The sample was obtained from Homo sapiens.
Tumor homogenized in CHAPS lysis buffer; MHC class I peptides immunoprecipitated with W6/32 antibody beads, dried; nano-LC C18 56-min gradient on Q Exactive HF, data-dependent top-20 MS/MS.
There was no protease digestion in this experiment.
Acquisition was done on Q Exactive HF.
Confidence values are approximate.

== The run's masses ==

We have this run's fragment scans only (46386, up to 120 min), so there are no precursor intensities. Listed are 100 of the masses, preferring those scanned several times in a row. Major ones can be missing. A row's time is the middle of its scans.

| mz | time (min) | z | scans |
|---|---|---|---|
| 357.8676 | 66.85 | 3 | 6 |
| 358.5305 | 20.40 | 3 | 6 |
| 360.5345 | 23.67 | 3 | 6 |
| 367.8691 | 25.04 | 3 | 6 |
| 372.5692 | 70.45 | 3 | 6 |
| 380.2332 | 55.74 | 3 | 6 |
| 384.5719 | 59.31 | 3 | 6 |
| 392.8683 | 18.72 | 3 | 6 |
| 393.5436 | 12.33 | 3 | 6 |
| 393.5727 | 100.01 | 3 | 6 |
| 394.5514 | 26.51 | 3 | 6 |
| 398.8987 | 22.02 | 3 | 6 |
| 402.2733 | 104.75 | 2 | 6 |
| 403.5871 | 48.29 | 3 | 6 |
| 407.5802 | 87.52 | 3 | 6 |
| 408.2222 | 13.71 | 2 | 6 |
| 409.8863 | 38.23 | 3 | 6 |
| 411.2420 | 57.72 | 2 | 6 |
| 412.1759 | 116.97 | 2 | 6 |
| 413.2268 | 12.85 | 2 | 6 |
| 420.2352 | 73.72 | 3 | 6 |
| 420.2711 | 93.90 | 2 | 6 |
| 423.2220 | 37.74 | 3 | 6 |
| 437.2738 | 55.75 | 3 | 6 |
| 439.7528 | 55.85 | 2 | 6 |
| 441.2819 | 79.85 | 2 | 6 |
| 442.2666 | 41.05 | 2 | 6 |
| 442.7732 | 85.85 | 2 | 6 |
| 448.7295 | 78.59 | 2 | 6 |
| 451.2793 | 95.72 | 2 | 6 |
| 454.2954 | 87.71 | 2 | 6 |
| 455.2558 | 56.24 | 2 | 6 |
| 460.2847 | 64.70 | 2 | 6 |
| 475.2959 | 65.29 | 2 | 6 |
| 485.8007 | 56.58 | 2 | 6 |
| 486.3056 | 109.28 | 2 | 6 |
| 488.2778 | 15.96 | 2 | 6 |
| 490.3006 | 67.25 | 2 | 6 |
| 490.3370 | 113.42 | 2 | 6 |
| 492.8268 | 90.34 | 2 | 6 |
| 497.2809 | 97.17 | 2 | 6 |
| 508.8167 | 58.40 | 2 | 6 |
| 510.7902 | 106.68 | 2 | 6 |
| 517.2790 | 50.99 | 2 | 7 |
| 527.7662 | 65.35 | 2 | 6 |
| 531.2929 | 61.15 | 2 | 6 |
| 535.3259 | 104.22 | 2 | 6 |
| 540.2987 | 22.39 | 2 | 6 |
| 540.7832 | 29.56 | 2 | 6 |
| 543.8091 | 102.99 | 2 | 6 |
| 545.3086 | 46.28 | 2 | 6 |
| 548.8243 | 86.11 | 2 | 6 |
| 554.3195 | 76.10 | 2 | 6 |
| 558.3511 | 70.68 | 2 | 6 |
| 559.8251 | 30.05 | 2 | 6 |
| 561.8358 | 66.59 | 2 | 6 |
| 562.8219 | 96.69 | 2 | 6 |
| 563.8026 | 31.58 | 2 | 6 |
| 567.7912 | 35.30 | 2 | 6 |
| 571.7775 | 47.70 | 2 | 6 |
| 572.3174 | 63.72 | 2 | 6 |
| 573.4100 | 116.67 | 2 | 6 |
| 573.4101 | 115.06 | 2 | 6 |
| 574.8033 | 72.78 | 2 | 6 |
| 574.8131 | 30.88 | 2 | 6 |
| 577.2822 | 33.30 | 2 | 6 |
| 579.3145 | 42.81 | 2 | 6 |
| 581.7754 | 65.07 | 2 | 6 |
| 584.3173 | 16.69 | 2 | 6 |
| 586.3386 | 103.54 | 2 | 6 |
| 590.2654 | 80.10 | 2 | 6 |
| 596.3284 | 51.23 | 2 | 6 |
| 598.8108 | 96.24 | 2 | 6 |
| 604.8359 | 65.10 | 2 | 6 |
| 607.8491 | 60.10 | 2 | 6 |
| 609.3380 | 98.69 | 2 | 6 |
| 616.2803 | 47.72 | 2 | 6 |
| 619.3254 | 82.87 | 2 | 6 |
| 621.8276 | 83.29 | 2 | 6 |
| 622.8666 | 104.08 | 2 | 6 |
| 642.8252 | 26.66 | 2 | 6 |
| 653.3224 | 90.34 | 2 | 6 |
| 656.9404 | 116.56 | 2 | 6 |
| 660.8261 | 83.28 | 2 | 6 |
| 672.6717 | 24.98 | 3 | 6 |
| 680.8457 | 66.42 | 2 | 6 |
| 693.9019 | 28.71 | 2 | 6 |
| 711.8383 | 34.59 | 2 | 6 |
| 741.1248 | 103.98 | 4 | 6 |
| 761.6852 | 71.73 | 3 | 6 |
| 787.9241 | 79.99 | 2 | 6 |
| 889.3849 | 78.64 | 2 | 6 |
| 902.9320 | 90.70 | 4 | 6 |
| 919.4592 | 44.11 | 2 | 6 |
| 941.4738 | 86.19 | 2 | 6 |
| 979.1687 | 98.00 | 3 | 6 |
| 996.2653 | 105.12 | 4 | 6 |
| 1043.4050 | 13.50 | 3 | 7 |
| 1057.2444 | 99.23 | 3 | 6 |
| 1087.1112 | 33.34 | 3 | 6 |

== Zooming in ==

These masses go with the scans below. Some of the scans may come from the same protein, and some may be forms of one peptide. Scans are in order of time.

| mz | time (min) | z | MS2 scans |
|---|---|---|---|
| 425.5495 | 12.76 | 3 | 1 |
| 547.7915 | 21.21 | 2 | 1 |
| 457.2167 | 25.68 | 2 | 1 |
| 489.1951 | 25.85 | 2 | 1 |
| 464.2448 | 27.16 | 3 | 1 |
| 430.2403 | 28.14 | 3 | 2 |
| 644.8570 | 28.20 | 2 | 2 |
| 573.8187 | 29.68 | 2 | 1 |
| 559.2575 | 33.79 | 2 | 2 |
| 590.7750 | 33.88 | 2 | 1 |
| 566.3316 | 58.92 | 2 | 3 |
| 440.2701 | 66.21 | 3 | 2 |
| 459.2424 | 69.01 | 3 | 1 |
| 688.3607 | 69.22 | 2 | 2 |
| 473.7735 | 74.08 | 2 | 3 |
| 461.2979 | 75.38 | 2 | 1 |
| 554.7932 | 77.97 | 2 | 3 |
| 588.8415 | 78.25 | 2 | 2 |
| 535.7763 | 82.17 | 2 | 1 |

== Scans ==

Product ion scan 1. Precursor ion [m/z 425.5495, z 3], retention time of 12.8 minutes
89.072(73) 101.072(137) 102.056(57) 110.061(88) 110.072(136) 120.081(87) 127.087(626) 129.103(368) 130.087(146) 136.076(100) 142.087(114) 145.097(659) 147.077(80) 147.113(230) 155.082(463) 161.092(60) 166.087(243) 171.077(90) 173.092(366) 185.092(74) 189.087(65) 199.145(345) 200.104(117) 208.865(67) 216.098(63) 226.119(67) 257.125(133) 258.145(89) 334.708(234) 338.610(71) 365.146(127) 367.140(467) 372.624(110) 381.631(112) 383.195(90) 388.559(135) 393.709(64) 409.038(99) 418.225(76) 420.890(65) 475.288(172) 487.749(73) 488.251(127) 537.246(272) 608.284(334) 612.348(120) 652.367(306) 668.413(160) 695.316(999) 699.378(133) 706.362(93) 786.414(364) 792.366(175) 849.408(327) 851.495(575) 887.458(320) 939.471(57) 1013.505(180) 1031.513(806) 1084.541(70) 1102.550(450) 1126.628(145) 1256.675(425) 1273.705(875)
Shortlist:
- ATAGSTSSHSLQK (confidence 0.99)
Source protein: Estrogen receptor (ESR1, P03372)
Identified fragments: 101.07 (Q immonium); 110.07 (H immonium); 129.10 (y1-H2O); 130.09 (y1-NH3); 145.10 (a2); 147.11 (y1); 155.08 (b2-H2O); 173.09 (b2); 216.10 (int(AGS)); 226.12 (b3-H2O); 258.15 (y2-NH3); 393.71 (y7++); 475.29 (y4); 487.75 (y9++); 612.35 (y5); 699.38 (y6); 786.41 (y7); 887.46 (y8); 1013.51 (y10-H2O); 1031.51 (y10); 1084.54 (y11-H2O); 1102.55 (y11)

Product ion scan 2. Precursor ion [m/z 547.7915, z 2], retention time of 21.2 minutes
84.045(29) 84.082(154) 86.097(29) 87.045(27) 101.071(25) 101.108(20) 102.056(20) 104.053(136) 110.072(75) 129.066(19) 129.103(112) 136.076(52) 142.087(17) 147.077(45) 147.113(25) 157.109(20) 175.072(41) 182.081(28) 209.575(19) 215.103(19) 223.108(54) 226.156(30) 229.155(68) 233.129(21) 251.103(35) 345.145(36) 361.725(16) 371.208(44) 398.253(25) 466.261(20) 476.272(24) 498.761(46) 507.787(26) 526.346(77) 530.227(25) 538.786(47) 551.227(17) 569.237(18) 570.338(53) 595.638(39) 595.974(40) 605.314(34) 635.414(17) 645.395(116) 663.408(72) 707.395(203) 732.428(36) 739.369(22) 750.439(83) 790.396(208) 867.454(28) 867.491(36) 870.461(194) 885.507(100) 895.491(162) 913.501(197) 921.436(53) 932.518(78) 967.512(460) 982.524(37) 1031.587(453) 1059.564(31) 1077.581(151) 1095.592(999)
Shortlist:
- RQLKHSYY (confidence 0.99)
Source protein: Cyclin-G1 (CCNG1, P51959)
Identified fragments: 84.05 (Q-NH3 immonium); 84.08 (K-NH3 immonium); 86.10 (L/I immonium); 101.07 (Q immonium); 101.11 (K immonium); 110.07 (H immonium); 136.08 (Y immonium); 182.08 (y1); 345.15 (y2); 398.25 (b3); 526.35 (b4); 538.79 (prec-H2O++); 551.23 (y4-H2O); 569.24 (y4); 635.41 (a5); 645.40 (b5-H2O); 663.41 (b5); 732.43 (b6-H2O); 750.44 (b6); 885.51 (a7); 895.49 (b7-H2O); 913.50 (b7)
Likely interfering peptide: SSMGQETVEK, 2+, precursor 548.25. Ions: 147.11 (y1); 175.07 (b2); 476.27 (y4); 605.31 (y5); 790.40 (y7); 921.44 (y8)

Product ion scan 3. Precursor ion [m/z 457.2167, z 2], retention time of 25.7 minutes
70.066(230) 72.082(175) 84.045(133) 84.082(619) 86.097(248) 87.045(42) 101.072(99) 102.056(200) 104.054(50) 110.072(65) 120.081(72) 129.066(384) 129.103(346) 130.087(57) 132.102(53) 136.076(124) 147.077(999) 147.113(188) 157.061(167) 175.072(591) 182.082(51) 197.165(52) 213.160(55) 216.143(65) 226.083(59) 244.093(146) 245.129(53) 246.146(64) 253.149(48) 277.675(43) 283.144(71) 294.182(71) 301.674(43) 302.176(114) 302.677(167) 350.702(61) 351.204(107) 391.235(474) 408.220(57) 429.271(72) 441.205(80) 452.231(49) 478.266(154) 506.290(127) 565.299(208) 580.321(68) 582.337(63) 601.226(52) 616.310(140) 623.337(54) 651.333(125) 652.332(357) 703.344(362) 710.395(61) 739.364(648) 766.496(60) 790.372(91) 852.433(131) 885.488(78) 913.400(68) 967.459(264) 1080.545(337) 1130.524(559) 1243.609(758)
Shortlist:
- SSSSSSPFK (confidence 0.99)
Source protein: ETS domain-containing transcription factor ERF (ERF, P50548)
Identified fragments: 70.07 (P immonium); 84.08 (K-NH3 immonium); 120.08 (F immonium); 129.10 (y1-H2O); 130.09 (y1-NH3); 147.08 (a2); 147.11 (y1); 157.06 (b2-H2O); 175.07 (b2); 244.09 (b3-H2O); 294.18 (y2); 391.24 (y3); 478.27 (y4); 565.30 (y5); 652.33 (y6); 739.36 (y7)

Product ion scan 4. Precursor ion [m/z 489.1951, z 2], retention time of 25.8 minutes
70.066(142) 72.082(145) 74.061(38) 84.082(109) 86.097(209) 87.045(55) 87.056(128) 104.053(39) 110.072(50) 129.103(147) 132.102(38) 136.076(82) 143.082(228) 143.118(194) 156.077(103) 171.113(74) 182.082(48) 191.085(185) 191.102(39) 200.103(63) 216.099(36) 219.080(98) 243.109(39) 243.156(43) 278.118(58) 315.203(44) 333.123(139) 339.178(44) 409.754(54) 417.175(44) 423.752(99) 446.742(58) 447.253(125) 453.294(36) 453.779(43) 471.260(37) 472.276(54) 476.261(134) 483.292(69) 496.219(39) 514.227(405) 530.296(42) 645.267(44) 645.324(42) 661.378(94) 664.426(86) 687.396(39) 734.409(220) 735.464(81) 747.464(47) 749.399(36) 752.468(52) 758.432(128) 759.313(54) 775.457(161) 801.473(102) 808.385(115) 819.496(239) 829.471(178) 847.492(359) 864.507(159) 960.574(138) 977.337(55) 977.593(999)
Shortlist:
- SMNMPSSSH (confidence 0.99)
Source protein: Protein SSXT (SS18, Q15532)
Identified fragments: 70.07 (P immonium); 87.06 (N immonium); 104.05 (M immonium); 110.07 (H immonium); 156.08 (y1); 191.09 (a2); 219.08 (b2); 243.11 (y2); 333.12 (b3); 417.18 (y4); 496.22 (y5-H2O); 514.23 (y5); 645.27 (y6); 759.31 (y7)

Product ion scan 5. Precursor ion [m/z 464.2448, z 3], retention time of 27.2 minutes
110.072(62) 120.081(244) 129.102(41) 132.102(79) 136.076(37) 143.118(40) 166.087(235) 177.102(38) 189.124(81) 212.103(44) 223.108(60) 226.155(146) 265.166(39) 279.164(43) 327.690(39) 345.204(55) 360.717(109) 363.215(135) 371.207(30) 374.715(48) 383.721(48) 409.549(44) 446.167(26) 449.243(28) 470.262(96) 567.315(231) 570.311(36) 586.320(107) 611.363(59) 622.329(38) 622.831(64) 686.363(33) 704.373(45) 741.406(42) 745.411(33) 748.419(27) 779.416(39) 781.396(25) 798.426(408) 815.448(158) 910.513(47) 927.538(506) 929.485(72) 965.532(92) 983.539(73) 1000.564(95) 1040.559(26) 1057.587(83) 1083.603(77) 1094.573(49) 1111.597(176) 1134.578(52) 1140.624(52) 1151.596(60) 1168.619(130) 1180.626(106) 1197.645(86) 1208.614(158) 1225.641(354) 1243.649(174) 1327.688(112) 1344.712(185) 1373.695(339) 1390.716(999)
Shortlist:
- RQRELDKGQGGF (confidence 0.99)
Source protein: Nucleolar protein 6 (NOL6, Q9H6R4)
Identified fragments: 120.08 (F immonium); 166.09 (y1); 223.11 (y2); 371.21 (int(KGQG)); 570.31 (b4); 781.40 (b6-NH3); 798.43 (b6); 965.53 (b8-H2O); 983.54 (b8); 1083.60 (a9); 1094.57 (b9-NH3); 1111.60 (b9); 1140.62 (a10); 1151.60 (b10-NH3); 1168.62 (b10); 1197.65 (a11); 1208.61 (b11-NH3); 1225.64 (b11); 1390.72 (prec)

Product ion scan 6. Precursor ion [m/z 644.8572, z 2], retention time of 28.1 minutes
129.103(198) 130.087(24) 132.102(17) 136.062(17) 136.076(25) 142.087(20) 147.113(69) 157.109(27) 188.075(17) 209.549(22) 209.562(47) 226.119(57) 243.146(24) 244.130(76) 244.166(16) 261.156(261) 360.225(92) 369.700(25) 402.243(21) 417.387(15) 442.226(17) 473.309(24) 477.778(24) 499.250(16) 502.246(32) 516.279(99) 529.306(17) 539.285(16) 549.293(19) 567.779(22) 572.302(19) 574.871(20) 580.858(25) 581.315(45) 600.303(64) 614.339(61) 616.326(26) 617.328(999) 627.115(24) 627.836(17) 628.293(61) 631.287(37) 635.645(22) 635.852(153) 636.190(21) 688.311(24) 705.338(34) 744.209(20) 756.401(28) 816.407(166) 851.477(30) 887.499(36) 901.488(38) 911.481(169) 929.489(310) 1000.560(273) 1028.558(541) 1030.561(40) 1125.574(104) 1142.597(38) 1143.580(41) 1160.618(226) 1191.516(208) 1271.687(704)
Shortlist:
- RCLEEGKLVNK (confidence 0.99)
Source protein: NADH dehydrogenase [ubiquinone] 1 alpha subcomplex subunit 8 (NDUFA8, P51970)
Identified fragments: 129.10 (y1-H2O); 130.09 (y1-NH3); 147.11 (y1); 243.15 (y2-H2O); 244.13 (y2-NH3); 261.16 (y2); 360.23 (y3); 473.31 (y4); 502.25 (b4); 631.29 (b5); 635.85 (prec-H2O++); 688.31 (b6); 816.41 (b7); 901.49 (a8); 911.48 (b8-H2O); 929.49 (b8); 1000.56 (a9); 1028.56 (b9); 1125.57 (b10-NH3); 1142.60 (b10)

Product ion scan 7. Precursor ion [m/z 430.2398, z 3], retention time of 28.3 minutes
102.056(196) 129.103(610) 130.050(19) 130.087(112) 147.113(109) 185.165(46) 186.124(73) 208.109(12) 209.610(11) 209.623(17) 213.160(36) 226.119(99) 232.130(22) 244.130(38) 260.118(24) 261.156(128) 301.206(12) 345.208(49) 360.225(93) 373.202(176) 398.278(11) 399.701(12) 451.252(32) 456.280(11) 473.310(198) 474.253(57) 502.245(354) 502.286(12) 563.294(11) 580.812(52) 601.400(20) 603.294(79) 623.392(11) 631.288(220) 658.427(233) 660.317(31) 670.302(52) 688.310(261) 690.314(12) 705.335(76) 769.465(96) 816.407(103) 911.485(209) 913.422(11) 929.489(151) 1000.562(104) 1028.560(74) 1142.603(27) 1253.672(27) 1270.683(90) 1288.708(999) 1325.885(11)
Same neutral mass as scan 6, in a different charge state and at about the same time. Recurring here: that scan's b7, b8, b9, b10, y1, y2, y3 and y4.
Shortlist:
- RCLEEGKLVNK (confidence 0.99)
Source protein: NADH dehydrogenase [ubiquinone] 1 alpha subcomplex subunit 8 (NDUFA8, P51970)
Identified fragments: 102.06 (E immonium); 129.10 (y1-H2O); 130.09 (y1-NH3); 147.11 (y1); 185.17 (int(LV-CO)); 186.12 (int(GK)); 213.16 (int(LV)); 244.13 (y2-NH3); 260.12 (b2); 261.16 (y2); 301.21 (y5++); 345.21 (a3); 360.23 (y3); 373.20 (b3); 398.28 (int(GKLV)); 399.70 (b7-H2O++); 456.28 (y4-NH3); 473.31 (y4); 474.25 (a4); 502.25 (b4); 563.29 (b10-NH3++); 601.40 (y5); 603.29 (a5); 631.29 (b5); 658.43 (y6); 660.32 (a6); 670.30 (b6-H2O); 688.31 (b6); 769.47 (y7-H2O); 816.41 (b7); 911.49 (b8-H2O); 929.49 (b8); 1000.56 (a9); 1028.56 (b9); 1142.60 (b10); 1288.71 (prec)

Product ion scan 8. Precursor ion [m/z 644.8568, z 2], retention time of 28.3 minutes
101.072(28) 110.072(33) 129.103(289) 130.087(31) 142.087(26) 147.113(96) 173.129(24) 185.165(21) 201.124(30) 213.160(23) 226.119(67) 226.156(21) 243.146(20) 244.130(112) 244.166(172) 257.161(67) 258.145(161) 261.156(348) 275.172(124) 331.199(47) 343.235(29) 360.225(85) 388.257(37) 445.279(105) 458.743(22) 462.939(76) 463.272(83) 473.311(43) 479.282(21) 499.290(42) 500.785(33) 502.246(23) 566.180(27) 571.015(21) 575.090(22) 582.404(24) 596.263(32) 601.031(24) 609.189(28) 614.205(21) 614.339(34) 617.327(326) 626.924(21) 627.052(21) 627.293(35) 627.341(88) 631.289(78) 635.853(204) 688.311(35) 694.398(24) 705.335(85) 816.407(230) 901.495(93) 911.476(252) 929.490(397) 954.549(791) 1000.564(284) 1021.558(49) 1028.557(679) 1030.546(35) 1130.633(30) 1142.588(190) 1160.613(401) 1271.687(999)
The same precursor as scan 6 and at about the same time. Recurring here: that scan's b6, b7, b8, b9, y1, y2, y3 and y4.
Shortlist:
- RCLEEGKLVNK (confidence 0.99)
Source protein: NADH dehydrogenase [ubiquinone] 1 alpha subcomplex subunit 8 (NDUFA8, P51970)
Identified fragments: 129.10 (y1-H2O); 130.09 (y1-NH3); 147.11 (y1); 243.15 (y2-H2O); 244.13 (y2-NH3); 261.16 (y2); 360.23 (y3); 473.31 (y4); 502.25 (b4); 631.29 (b5); 635.85 (prec-H2O++); 688.31 (b6); 816.41 (b7); 901.50 (a8); 911.48 (b8-H2O); 929.49 (b8); 1000.56 (a9); 1028.56 (b9)

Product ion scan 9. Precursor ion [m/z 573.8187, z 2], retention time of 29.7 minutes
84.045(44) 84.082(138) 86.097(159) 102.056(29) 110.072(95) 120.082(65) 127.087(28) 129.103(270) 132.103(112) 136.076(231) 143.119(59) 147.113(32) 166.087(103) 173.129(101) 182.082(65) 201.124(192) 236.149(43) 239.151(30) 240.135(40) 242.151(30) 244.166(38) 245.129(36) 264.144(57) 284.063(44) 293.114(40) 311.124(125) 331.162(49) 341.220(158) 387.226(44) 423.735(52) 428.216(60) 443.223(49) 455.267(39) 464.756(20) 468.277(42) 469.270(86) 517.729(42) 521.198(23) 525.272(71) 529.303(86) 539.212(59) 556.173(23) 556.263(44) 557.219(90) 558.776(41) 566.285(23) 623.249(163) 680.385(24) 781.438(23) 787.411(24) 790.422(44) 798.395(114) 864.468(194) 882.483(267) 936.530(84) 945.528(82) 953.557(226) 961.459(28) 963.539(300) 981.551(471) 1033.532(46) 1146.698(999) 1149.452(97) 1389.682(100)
Shortlist:
- KQKHSATTVF (confidence 0.90)
Source protein: Myoferlin (MYOF, Q9NZM1)
Identified fragments: 84.05 (Q-NH3 immonium); 84.08 (K-NH3 immonium); 110.07 (H immonium); 120.08 (F immonium); 166.09 (y1); 239.15 (b2-H2O); 240.14 (b2-NH3); 680.39 (b6); 781.44 (b7); 864.47 (b8-H2O); 882.48 (b8); 953.56 (a9); 963.54 (b9-H2O); 981.55 (b9)

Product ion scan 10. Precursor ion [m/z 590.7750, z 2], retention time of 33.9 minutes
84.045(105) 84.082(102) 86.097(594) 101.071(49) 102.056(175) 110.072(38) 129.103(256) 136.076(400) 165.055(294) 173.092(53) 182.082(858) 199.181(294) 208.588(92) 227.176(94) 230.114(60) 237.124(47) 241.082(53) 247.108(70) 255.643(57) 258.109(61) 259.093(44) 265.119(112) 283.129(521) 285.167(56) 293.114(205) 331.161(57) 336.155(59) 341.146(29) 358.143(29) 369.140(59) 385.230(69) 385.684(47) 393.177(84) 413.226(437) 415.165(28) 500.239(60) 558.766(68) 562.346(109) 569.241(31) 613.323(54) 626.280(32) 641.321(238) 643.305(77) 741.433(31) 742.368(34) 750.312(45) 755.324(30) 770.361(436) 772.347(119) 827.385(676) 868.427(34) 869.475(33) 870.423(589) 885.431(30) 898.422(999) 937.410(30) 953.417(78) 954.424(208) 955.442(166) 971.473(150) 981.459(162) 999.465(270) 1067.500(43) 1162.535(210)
Shortlist:
- RQQPMEGATY (confidence 0.99)
Source protein: Methionyl-tRNA formyltransferase, mitochondrial (MTFMT, Q96DP5)
Identified fragments: 84.05 (E-H2O immonium); 101.07 (Q immonium); 102.06 (E immonium); 136.08 (Y immonium); 173.09 (int(AT)); 182.08 (y1); 230.11 (int(GAT)); 258.11 (int(EGA)); 265.12 (y2-H2O); 283.13 (y2); 285.17 (b2); 336.16 (y3-H2O); 358.14 (int(PME)); 385.23 (a3); 385.68 (b6++); 393.18 (y4-H2O); 413.23 (b3); 415.17 (int(PMEG)); 500.24 (b9++); 613.32 (a5); 641.32 (b5); 742.37 (a6); 750.31 (y7-H2O); 770.36 (b6); 827.39 (b7); 870.42 (a8); 898.42 (b8); 971.47 (a9); 981.46 (b9-H2O); 999.47 (b9)

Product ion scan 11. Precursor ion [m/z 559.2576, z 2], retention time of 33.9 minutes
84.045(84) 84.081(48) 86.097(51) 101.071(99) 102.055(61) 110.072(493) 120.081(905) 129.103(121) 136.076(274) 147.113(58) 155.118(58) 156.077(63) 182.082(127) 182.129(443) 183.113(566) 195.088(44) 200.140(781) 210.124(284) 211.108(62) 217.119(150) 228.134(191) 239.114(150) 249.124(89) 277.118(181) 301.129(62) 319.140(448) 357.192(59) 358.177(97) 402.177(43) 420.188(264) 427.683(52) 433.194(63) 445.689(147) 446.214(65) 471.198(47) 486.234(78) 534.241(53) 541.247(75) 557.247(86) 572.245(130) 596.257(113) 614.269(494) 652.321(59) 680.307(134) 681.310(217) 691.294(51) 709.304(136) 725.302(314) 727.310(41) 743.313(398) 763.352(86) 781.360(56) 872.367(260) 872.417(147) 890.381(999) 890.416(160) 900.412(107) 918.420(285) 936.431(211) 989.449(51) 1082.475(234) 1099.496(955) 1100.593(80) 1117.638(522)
Shortlist:
- QVFEGHTHY (confidence 0.99)
Source protein: Coatomer subunit beta' (COPB2, P35606)
Identified fragments: 84.05 (E-H2O immonium); 101.07 (a1); 102.06 (E immonium); 110.07 (H immonium); 120.08 (F immonium); 136.08 (Y immonium); 182.08 (y1); 195.09 (int(GH)); 200.14 (a2); 210.12 (b2-H2O); 211.11 (b2-NH3); 228.13 (b2); 239.11 (int(HT)); 249.12 (int(FE-CO)); 277.12 (int(FE)); 301.13 (y2-H2O); 319.14 (y2); 357.19 (b3-H2O); 358.18 (b3-NH3); 402.18 (y3-H2O); 420.19 (y3); 433.19 (int(GHTH)); 445.69 (y7++); 471.20 (int(FEGH)); 486.23 (b4-H2O); 557.25 (y4); 596.26 (y5-H2O); 614.27 (y5); 725.30 (y6-H2O); 743.31 (y6); 781.36 (b7-H2O); 872.37 (y7-H2O); 890.38 (y7); 918.42 (b8-H2O); 936.43 (b8); 989.45 (y8)

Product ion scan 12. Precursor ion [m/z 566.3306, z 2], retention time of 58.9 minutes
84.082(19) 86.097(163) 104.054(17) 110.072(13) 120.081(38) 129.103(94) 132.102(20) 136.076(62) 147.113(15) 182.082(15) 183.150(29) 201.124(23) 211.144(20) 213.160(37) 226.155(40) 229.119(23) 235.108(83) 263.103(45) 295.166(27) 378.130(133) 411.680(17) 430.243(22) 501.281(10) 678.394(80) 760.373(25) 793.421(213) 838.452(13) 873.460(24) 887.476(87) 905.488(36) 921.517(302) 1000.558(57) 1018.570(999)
Shortlist:
- IPKDNRLYL (confidence 0.99)
Source protein: Coatomer subunit beta' (COPB2, P35606)
Identified fragments: 84.08 (K-NH3 immonium); 86.10 (L/I immonium); 132.10 (y1); 136.08 (Y immonium); 183.15 (a2); 211.14 (b2); 226.16 (int(PK)); 295.17 (y2); 678.39 (y5); 793.42 (y6); 921.52 (y7); 1000.56 (b8); 1018.57 (y8)

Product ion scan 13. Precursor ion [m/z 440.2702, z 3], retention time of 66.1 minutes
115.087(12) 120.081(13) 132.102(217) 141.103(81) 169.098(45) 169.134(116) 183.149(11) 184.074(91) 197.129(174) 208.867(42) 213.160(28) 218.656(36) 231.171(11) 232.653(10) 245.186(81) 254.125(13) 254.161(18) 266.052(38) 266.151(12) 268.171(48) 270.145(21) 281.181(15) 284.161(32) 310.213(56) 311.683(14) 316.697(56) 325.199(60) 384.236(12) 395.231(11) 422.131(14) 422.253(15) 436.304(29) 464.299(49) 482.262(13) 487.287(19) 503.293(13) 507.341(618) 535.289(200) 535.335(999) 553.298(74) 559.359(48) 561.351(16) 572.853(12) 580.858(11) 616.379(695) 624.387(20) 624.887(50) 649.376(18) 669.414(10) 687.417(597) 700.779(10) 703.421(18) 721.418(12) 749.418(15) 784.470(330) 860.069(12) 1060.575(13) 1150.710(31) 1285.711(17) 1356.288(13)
Shortlist:
- APRPLPAGGRLTL (confidence 0.99)
Source protein: Alpha-L-iduronidase (IDUA, P35475)
Identified fragments: 132.10 (y1); 141.10 (a2); 169.10 (b2); 254.16 (int(PR)); 268.17 (b5++); 316.70 (b6++); 325.20 (b3); 384.24 (int(GGRL)); 422.25 (b4); 464.30 (int(PRPL)); 487.29 (b10++); 507.34 (a5); 535.34 (b5); 559.36 (y5); 561.35 (int(PRPLP)); 616.38 (y6); 624.39 (y12++); 687.42 (y7); 703.42 (b7); 784.47 (y8); 1150.71 (y11)

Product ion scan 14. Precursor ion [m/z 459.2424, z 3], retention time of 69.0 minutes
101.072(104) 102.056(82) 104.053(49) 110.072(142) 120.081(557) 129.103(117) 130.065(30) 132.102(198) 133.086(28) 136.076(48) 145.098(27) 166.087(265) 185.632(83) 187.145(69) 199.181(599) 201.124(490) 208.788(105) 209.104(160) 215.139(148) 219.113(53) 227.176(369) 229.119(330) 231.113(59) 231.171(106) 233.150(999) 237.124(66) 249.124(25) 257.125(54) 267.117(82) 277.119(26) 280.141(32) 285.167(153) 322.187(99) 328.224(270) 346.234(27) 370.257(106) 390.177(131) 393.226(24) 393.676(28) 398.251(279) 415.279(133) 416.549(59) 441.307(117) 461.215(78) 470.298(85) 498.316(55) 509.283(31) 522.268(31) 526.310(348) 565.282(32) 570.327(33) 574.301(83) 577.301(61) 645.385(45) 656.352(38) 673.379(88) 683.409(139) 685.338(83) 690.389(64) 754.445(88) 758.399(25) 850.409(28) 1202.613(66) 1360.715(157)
Shortlist:
- RQIQFEIAHAY (confidence 0.99)
Source protein: KIF-binding protein (KIFBP, Q96EK5)
Identified fragments: 101.07 (Q immonium); 102.06 (E immonium); 110.07 (H immonium); 120.08 (F immonium); 136.08 (Y immonium); 231.11 (y4++); 280.14 (int(AHA)); 285.17 (b2); 322.19 (int(IAH)); 370.26 (a3); 390.18 (y3); 393.23 (int(IAHA)); 398.25 (b3); 461.22 (y4); 498.32 (a4); 509.28 (b4-NH3); 526.31 (b4); 574.30 (y5); 645.39 (a5); 656.35 (b5-NH3); 673.38 (b5); 850.41 (y7)

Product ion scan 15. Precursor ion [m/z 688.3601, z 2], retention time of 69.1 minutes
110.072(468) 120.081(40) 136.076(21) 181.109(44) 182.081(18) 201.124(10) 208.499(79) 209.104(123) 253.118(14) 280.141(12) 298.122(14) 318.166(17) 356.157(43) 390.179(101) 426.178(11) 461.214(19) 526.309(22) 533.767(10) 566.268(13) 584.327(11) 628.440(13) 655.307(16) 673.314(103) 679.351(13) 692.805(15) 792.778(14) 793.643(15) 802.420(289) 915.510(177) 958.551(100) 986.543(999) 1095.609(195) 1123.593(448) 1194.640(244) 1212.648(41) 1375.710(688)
Same neutral mass as scan 14, in a different charge state and at about the same time. The peaks in common include that scan's b4, y3 and y4.
Shortlist:
- RQIQFEIAHAY (confidence 0.99)
Source protein: KIF-binding protein (KIFBP, Q96EK5)
Identified fragments: 110.07 (H immonium); 120.08 (F immonium); 136.08 (Y immonium); 181.11 (int(AH-CO)); 182.08 (y1); 209.10 (int(AH)); 253.12 (y2); 280.14 (int(AHA)); 390.18 (y3); 461.21 (y4); 526.31 (b4); 679.35 (prec-H2O++); 802.42 (b6); 915.51 (b7); 958.55 (a8); 986.54 (b8); 1095.61 (a9); 1123.59 (b9); 1194.64 (b10); 1375.71 (prec)

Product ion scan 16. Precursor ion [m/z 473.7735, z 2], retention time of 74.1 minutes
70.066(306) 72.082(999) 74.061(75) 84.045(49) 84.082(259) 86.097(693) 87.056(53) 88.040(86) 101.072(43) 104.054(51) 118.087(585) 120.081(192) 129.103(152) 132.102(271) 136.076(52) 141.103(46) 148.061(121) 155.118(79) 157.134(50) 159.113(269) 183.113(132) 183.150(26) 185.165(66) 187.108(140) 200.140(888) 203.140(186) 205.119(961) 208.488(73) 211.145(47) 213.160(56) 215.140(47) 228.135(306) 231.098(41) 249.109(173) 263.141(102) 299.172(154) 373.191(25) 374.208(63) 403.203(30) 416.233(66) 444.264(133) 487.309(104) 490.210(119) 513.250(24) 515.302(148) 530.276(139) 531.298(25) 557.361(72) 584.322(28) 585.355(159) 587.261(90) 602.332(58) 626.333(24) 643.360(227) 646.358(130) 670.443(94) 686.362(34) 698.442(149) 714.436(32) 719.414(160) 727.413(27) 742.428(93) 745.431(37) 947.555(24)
Shortlist:
- NLAKCIVSV (confidence 0.99)
Source protein: RUS family member 1 (RUSF1, Q96GQ5)
Identified fragments: 72.08 (V immonium); 84.08 (K-NH3 immonium); 86.10 (L/I immonium); 87.06 (a1); 118.09 (y1); 185.17 (int(IV-CO)); 187.11 (y2-H2O); 200.14 (a2); 205.12 (y2); 213.16 (int(IV)); 228.14 (b2); 299.17 (b3); 403.20 (int(CIVS)); 416.23 (int(LAKC)); 444.26 (int(KCIV)); 513.25 (b5-NH3); 530.28 (b5); 626.33 (b6-NH3); 643.36 (b6); 714.44 (a7); 719.41 (y7); 742.43 (b7)

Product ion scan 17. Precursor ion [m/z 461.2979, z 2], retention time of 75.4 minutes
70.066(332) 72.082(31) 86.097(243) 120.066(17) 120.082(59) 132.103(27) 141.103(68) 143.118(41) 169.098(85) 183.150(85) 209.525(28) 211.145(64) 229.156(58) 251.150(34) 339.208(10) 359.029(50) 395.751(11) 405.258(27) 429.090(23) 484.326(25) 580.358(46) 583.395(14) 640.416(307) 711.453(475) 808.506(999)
Shortlist:
- LPAGVRVPL (confidence 0.99)
Source protein: Nucleolar protein 6 (NOL6, Q9H6R4)
Identified fragments: 70.07 (P immonium); 72.08 (V immonium); 86.10 (L/I immonium); 132.10 (y1); 141.10 (int(PA-CO)); 169.10 (int(PA)); 183.15 (a2); 211.15 (b2); 229.16 (y2); 339.21 (b4); 395.75 (b8++); 484.33 (y4); 580.36 (int(PAGVRV)); 583.40 (y5); 640.42 (y6); 711.45 (y7); 808.51 (y8)

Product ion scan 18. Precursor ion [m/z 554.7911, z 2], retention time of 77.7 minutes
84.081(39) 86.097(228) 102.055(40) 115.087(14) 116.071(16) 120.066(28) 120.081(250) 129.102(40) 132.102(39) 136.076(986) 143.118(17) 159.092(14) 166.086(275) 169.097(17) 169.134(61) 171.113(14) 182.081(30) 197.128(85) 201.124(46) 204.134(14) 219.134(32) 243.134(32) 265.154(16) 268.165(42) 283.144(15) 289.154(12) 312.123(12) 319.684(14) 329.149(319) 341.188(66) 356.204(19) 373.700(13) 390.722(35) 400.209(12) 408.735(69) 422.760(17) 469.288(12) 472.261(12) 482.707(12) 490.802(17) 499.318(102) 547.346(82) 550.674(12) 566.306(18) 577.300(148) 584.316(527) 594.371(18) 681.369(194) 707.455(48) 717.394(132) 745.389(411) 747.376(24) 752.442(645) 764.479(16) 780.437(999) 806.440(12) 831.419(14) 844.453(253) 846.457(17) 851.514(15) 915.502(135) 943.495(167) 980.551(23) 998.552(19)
Shortlist:
- AQRLDPVYF (confidence 0.99)
Source protein: Laminin subunit gamma-2 (LAMC2, Q13753)
Identified fragments: 86.10 (L/I immonium); 120.08 (F immonium); 136.08 (Y immonium); 166.09 (y1); 169.13 (int(PV-CO)); 197.13 (int(PV)); 329.15 (y2); 341.19 (b6++); 356.20 (b3); 390.72 (b7++); 469.29 (b4); 566.31 (b5-H2O); 584.32 (b5); 681.37 (b6); 752.44 (a7); 780.44 (b7); 915.50 (a8); 943.50 (b8)

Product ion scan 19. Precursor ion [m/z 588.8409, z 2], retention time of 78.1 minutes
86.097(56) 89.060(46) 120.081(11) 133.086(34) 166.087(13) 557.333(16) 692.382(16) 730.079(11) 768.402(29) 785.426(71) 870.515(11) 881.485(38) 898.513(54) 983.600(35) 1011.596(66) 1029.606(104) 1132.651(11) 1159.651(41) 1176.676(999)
Shortlist:
- RLRETEILF (confidence 0.90)
Source protein: Nucleolar protein 6 (NOL6, Q9H6R4)
Identified fragments: 86.10 (L/I immonium); 120.08 (F immonium); 166.09 (y1); 768.40 (b6-NH3); 785.43 (b6); 870.52 (a7); 881.49 (b7-NH3); 898.51 (b7); 983.60 (a8); 1011.60 (b8); 1176.68 (prec)

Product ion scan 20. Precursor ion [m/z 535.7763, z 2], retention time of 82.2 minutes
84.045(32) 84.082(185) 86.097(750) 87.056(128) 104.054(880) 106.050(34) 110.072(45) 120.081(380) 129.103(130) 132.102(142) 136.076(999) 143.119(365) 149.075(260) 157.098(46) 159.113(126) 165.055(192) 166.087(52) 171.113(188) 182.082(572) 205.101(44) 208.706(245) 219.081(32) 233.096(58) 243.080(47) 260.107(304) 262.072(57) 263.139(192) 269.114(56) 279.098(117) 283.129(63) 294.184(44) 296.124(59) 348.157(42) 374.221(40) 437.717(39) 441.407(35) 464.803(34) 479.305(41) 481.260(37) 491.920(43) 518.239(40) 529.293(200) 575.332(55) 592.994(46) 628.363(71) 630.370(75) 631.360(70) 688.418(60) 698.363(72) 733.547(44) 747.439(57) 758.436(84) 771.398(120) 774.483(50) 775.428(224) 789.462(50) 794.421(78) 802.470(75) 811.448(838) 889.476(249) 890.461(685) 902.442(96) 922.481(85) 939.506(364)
Shortlist:
- MQIRVFNY (confidence 0.99)
Source protein: Coatomer subunit beta' (COPB2, P35606)
Identified fragments: 84.05 (Q-NH3 immonium); 86.10 (L/I immonium); 87.06 (N immonium); 104.05 (M immonium); 120.08 (F immonium); 136.08 (Y immonium); 182.08 (y1); 243.08 (b2-NH3); 260.11 (b2); 279.10 (y2-NH3); 296.12 (y2); 529.29 (b4); 628.36 (b5); 698.36 (y5); 747.44 (a6); 775.43 (b6); 794.42 (y6-NH3); 811.45 (y6); 889.48 (b7); 922.48 (y7-NH3); 939.51 (y7)

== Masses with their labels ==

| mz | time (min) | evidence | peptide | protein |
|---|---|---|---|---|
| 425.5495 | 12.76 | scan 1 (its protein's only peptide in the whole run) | ATAGSTSSHSLQK | ESR1 (rests on one peptide) |
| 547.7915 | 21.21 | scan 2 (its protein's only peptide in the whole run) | RQLKHSYY | CCNG1 (rests on one peptide) |
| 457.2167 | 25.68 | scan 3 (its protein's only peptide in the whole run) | SSSSSSPFK | ERF (rests on one peptide) |
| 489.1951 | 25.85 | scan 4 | SMNMPSSSH | SS18 |
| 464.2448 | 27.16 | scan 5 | RQRELDKGQGGF | NOL6 |
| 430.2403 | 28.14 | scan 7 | RCLEEGKLVNK | NDUFA8 |
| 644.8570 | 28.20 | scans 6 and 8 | RCLEEGKLVNK | NDUFA8 |
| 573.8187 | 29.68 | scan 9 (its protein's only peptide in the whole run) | KQKHSATTVF | MYOF (rests on one peptide) |
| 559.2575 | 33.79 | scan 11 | QVFEGHTHY | COPB2 |
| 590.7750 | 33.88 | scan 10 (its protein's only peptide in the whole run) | RQQPMEGATY | MTFMT (rests on one peptide) |
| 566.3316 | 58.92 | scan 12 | IPKDNRLYL | COPB2 |
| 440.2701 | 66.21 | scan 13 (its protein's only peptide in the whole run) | APRPLPAGGRLTL | IDUA (rests on one peptide) |
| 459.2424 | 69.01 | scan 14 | RQIQFEIAHAY | KIFBP |
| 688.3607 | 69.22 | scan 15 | RQIQFEIAHAY | KIFBP |
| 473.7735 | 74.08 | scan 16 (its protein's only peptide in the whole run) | NLAKCIVSV | RUSF1 (rests on one peptide) |
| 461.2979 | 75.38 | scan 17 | LPAGVRVPL | NOL6 |
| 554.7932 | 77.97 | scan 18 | AQRLDPVYF | LAMC2 |
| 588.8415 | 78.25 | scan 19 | RLRETEILF | NOL6 |
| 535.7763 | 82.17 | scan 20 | MQIRVFNY | COPB2 |

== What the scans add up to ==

- Scans 5, 17 and 19: 3 peptides of Nucleolar protein 6 (NOL6, Q9H6R4). These scans cover residues 71-79, 133-141 and 336-347 of its 1146 residues.
- Scans 11, 12 and 20: 3 peptides of Coatomer subunit beta' (COPB2, P35606). These scans cover residues 79-86, 136-144 and 567-575 of its 906 residues.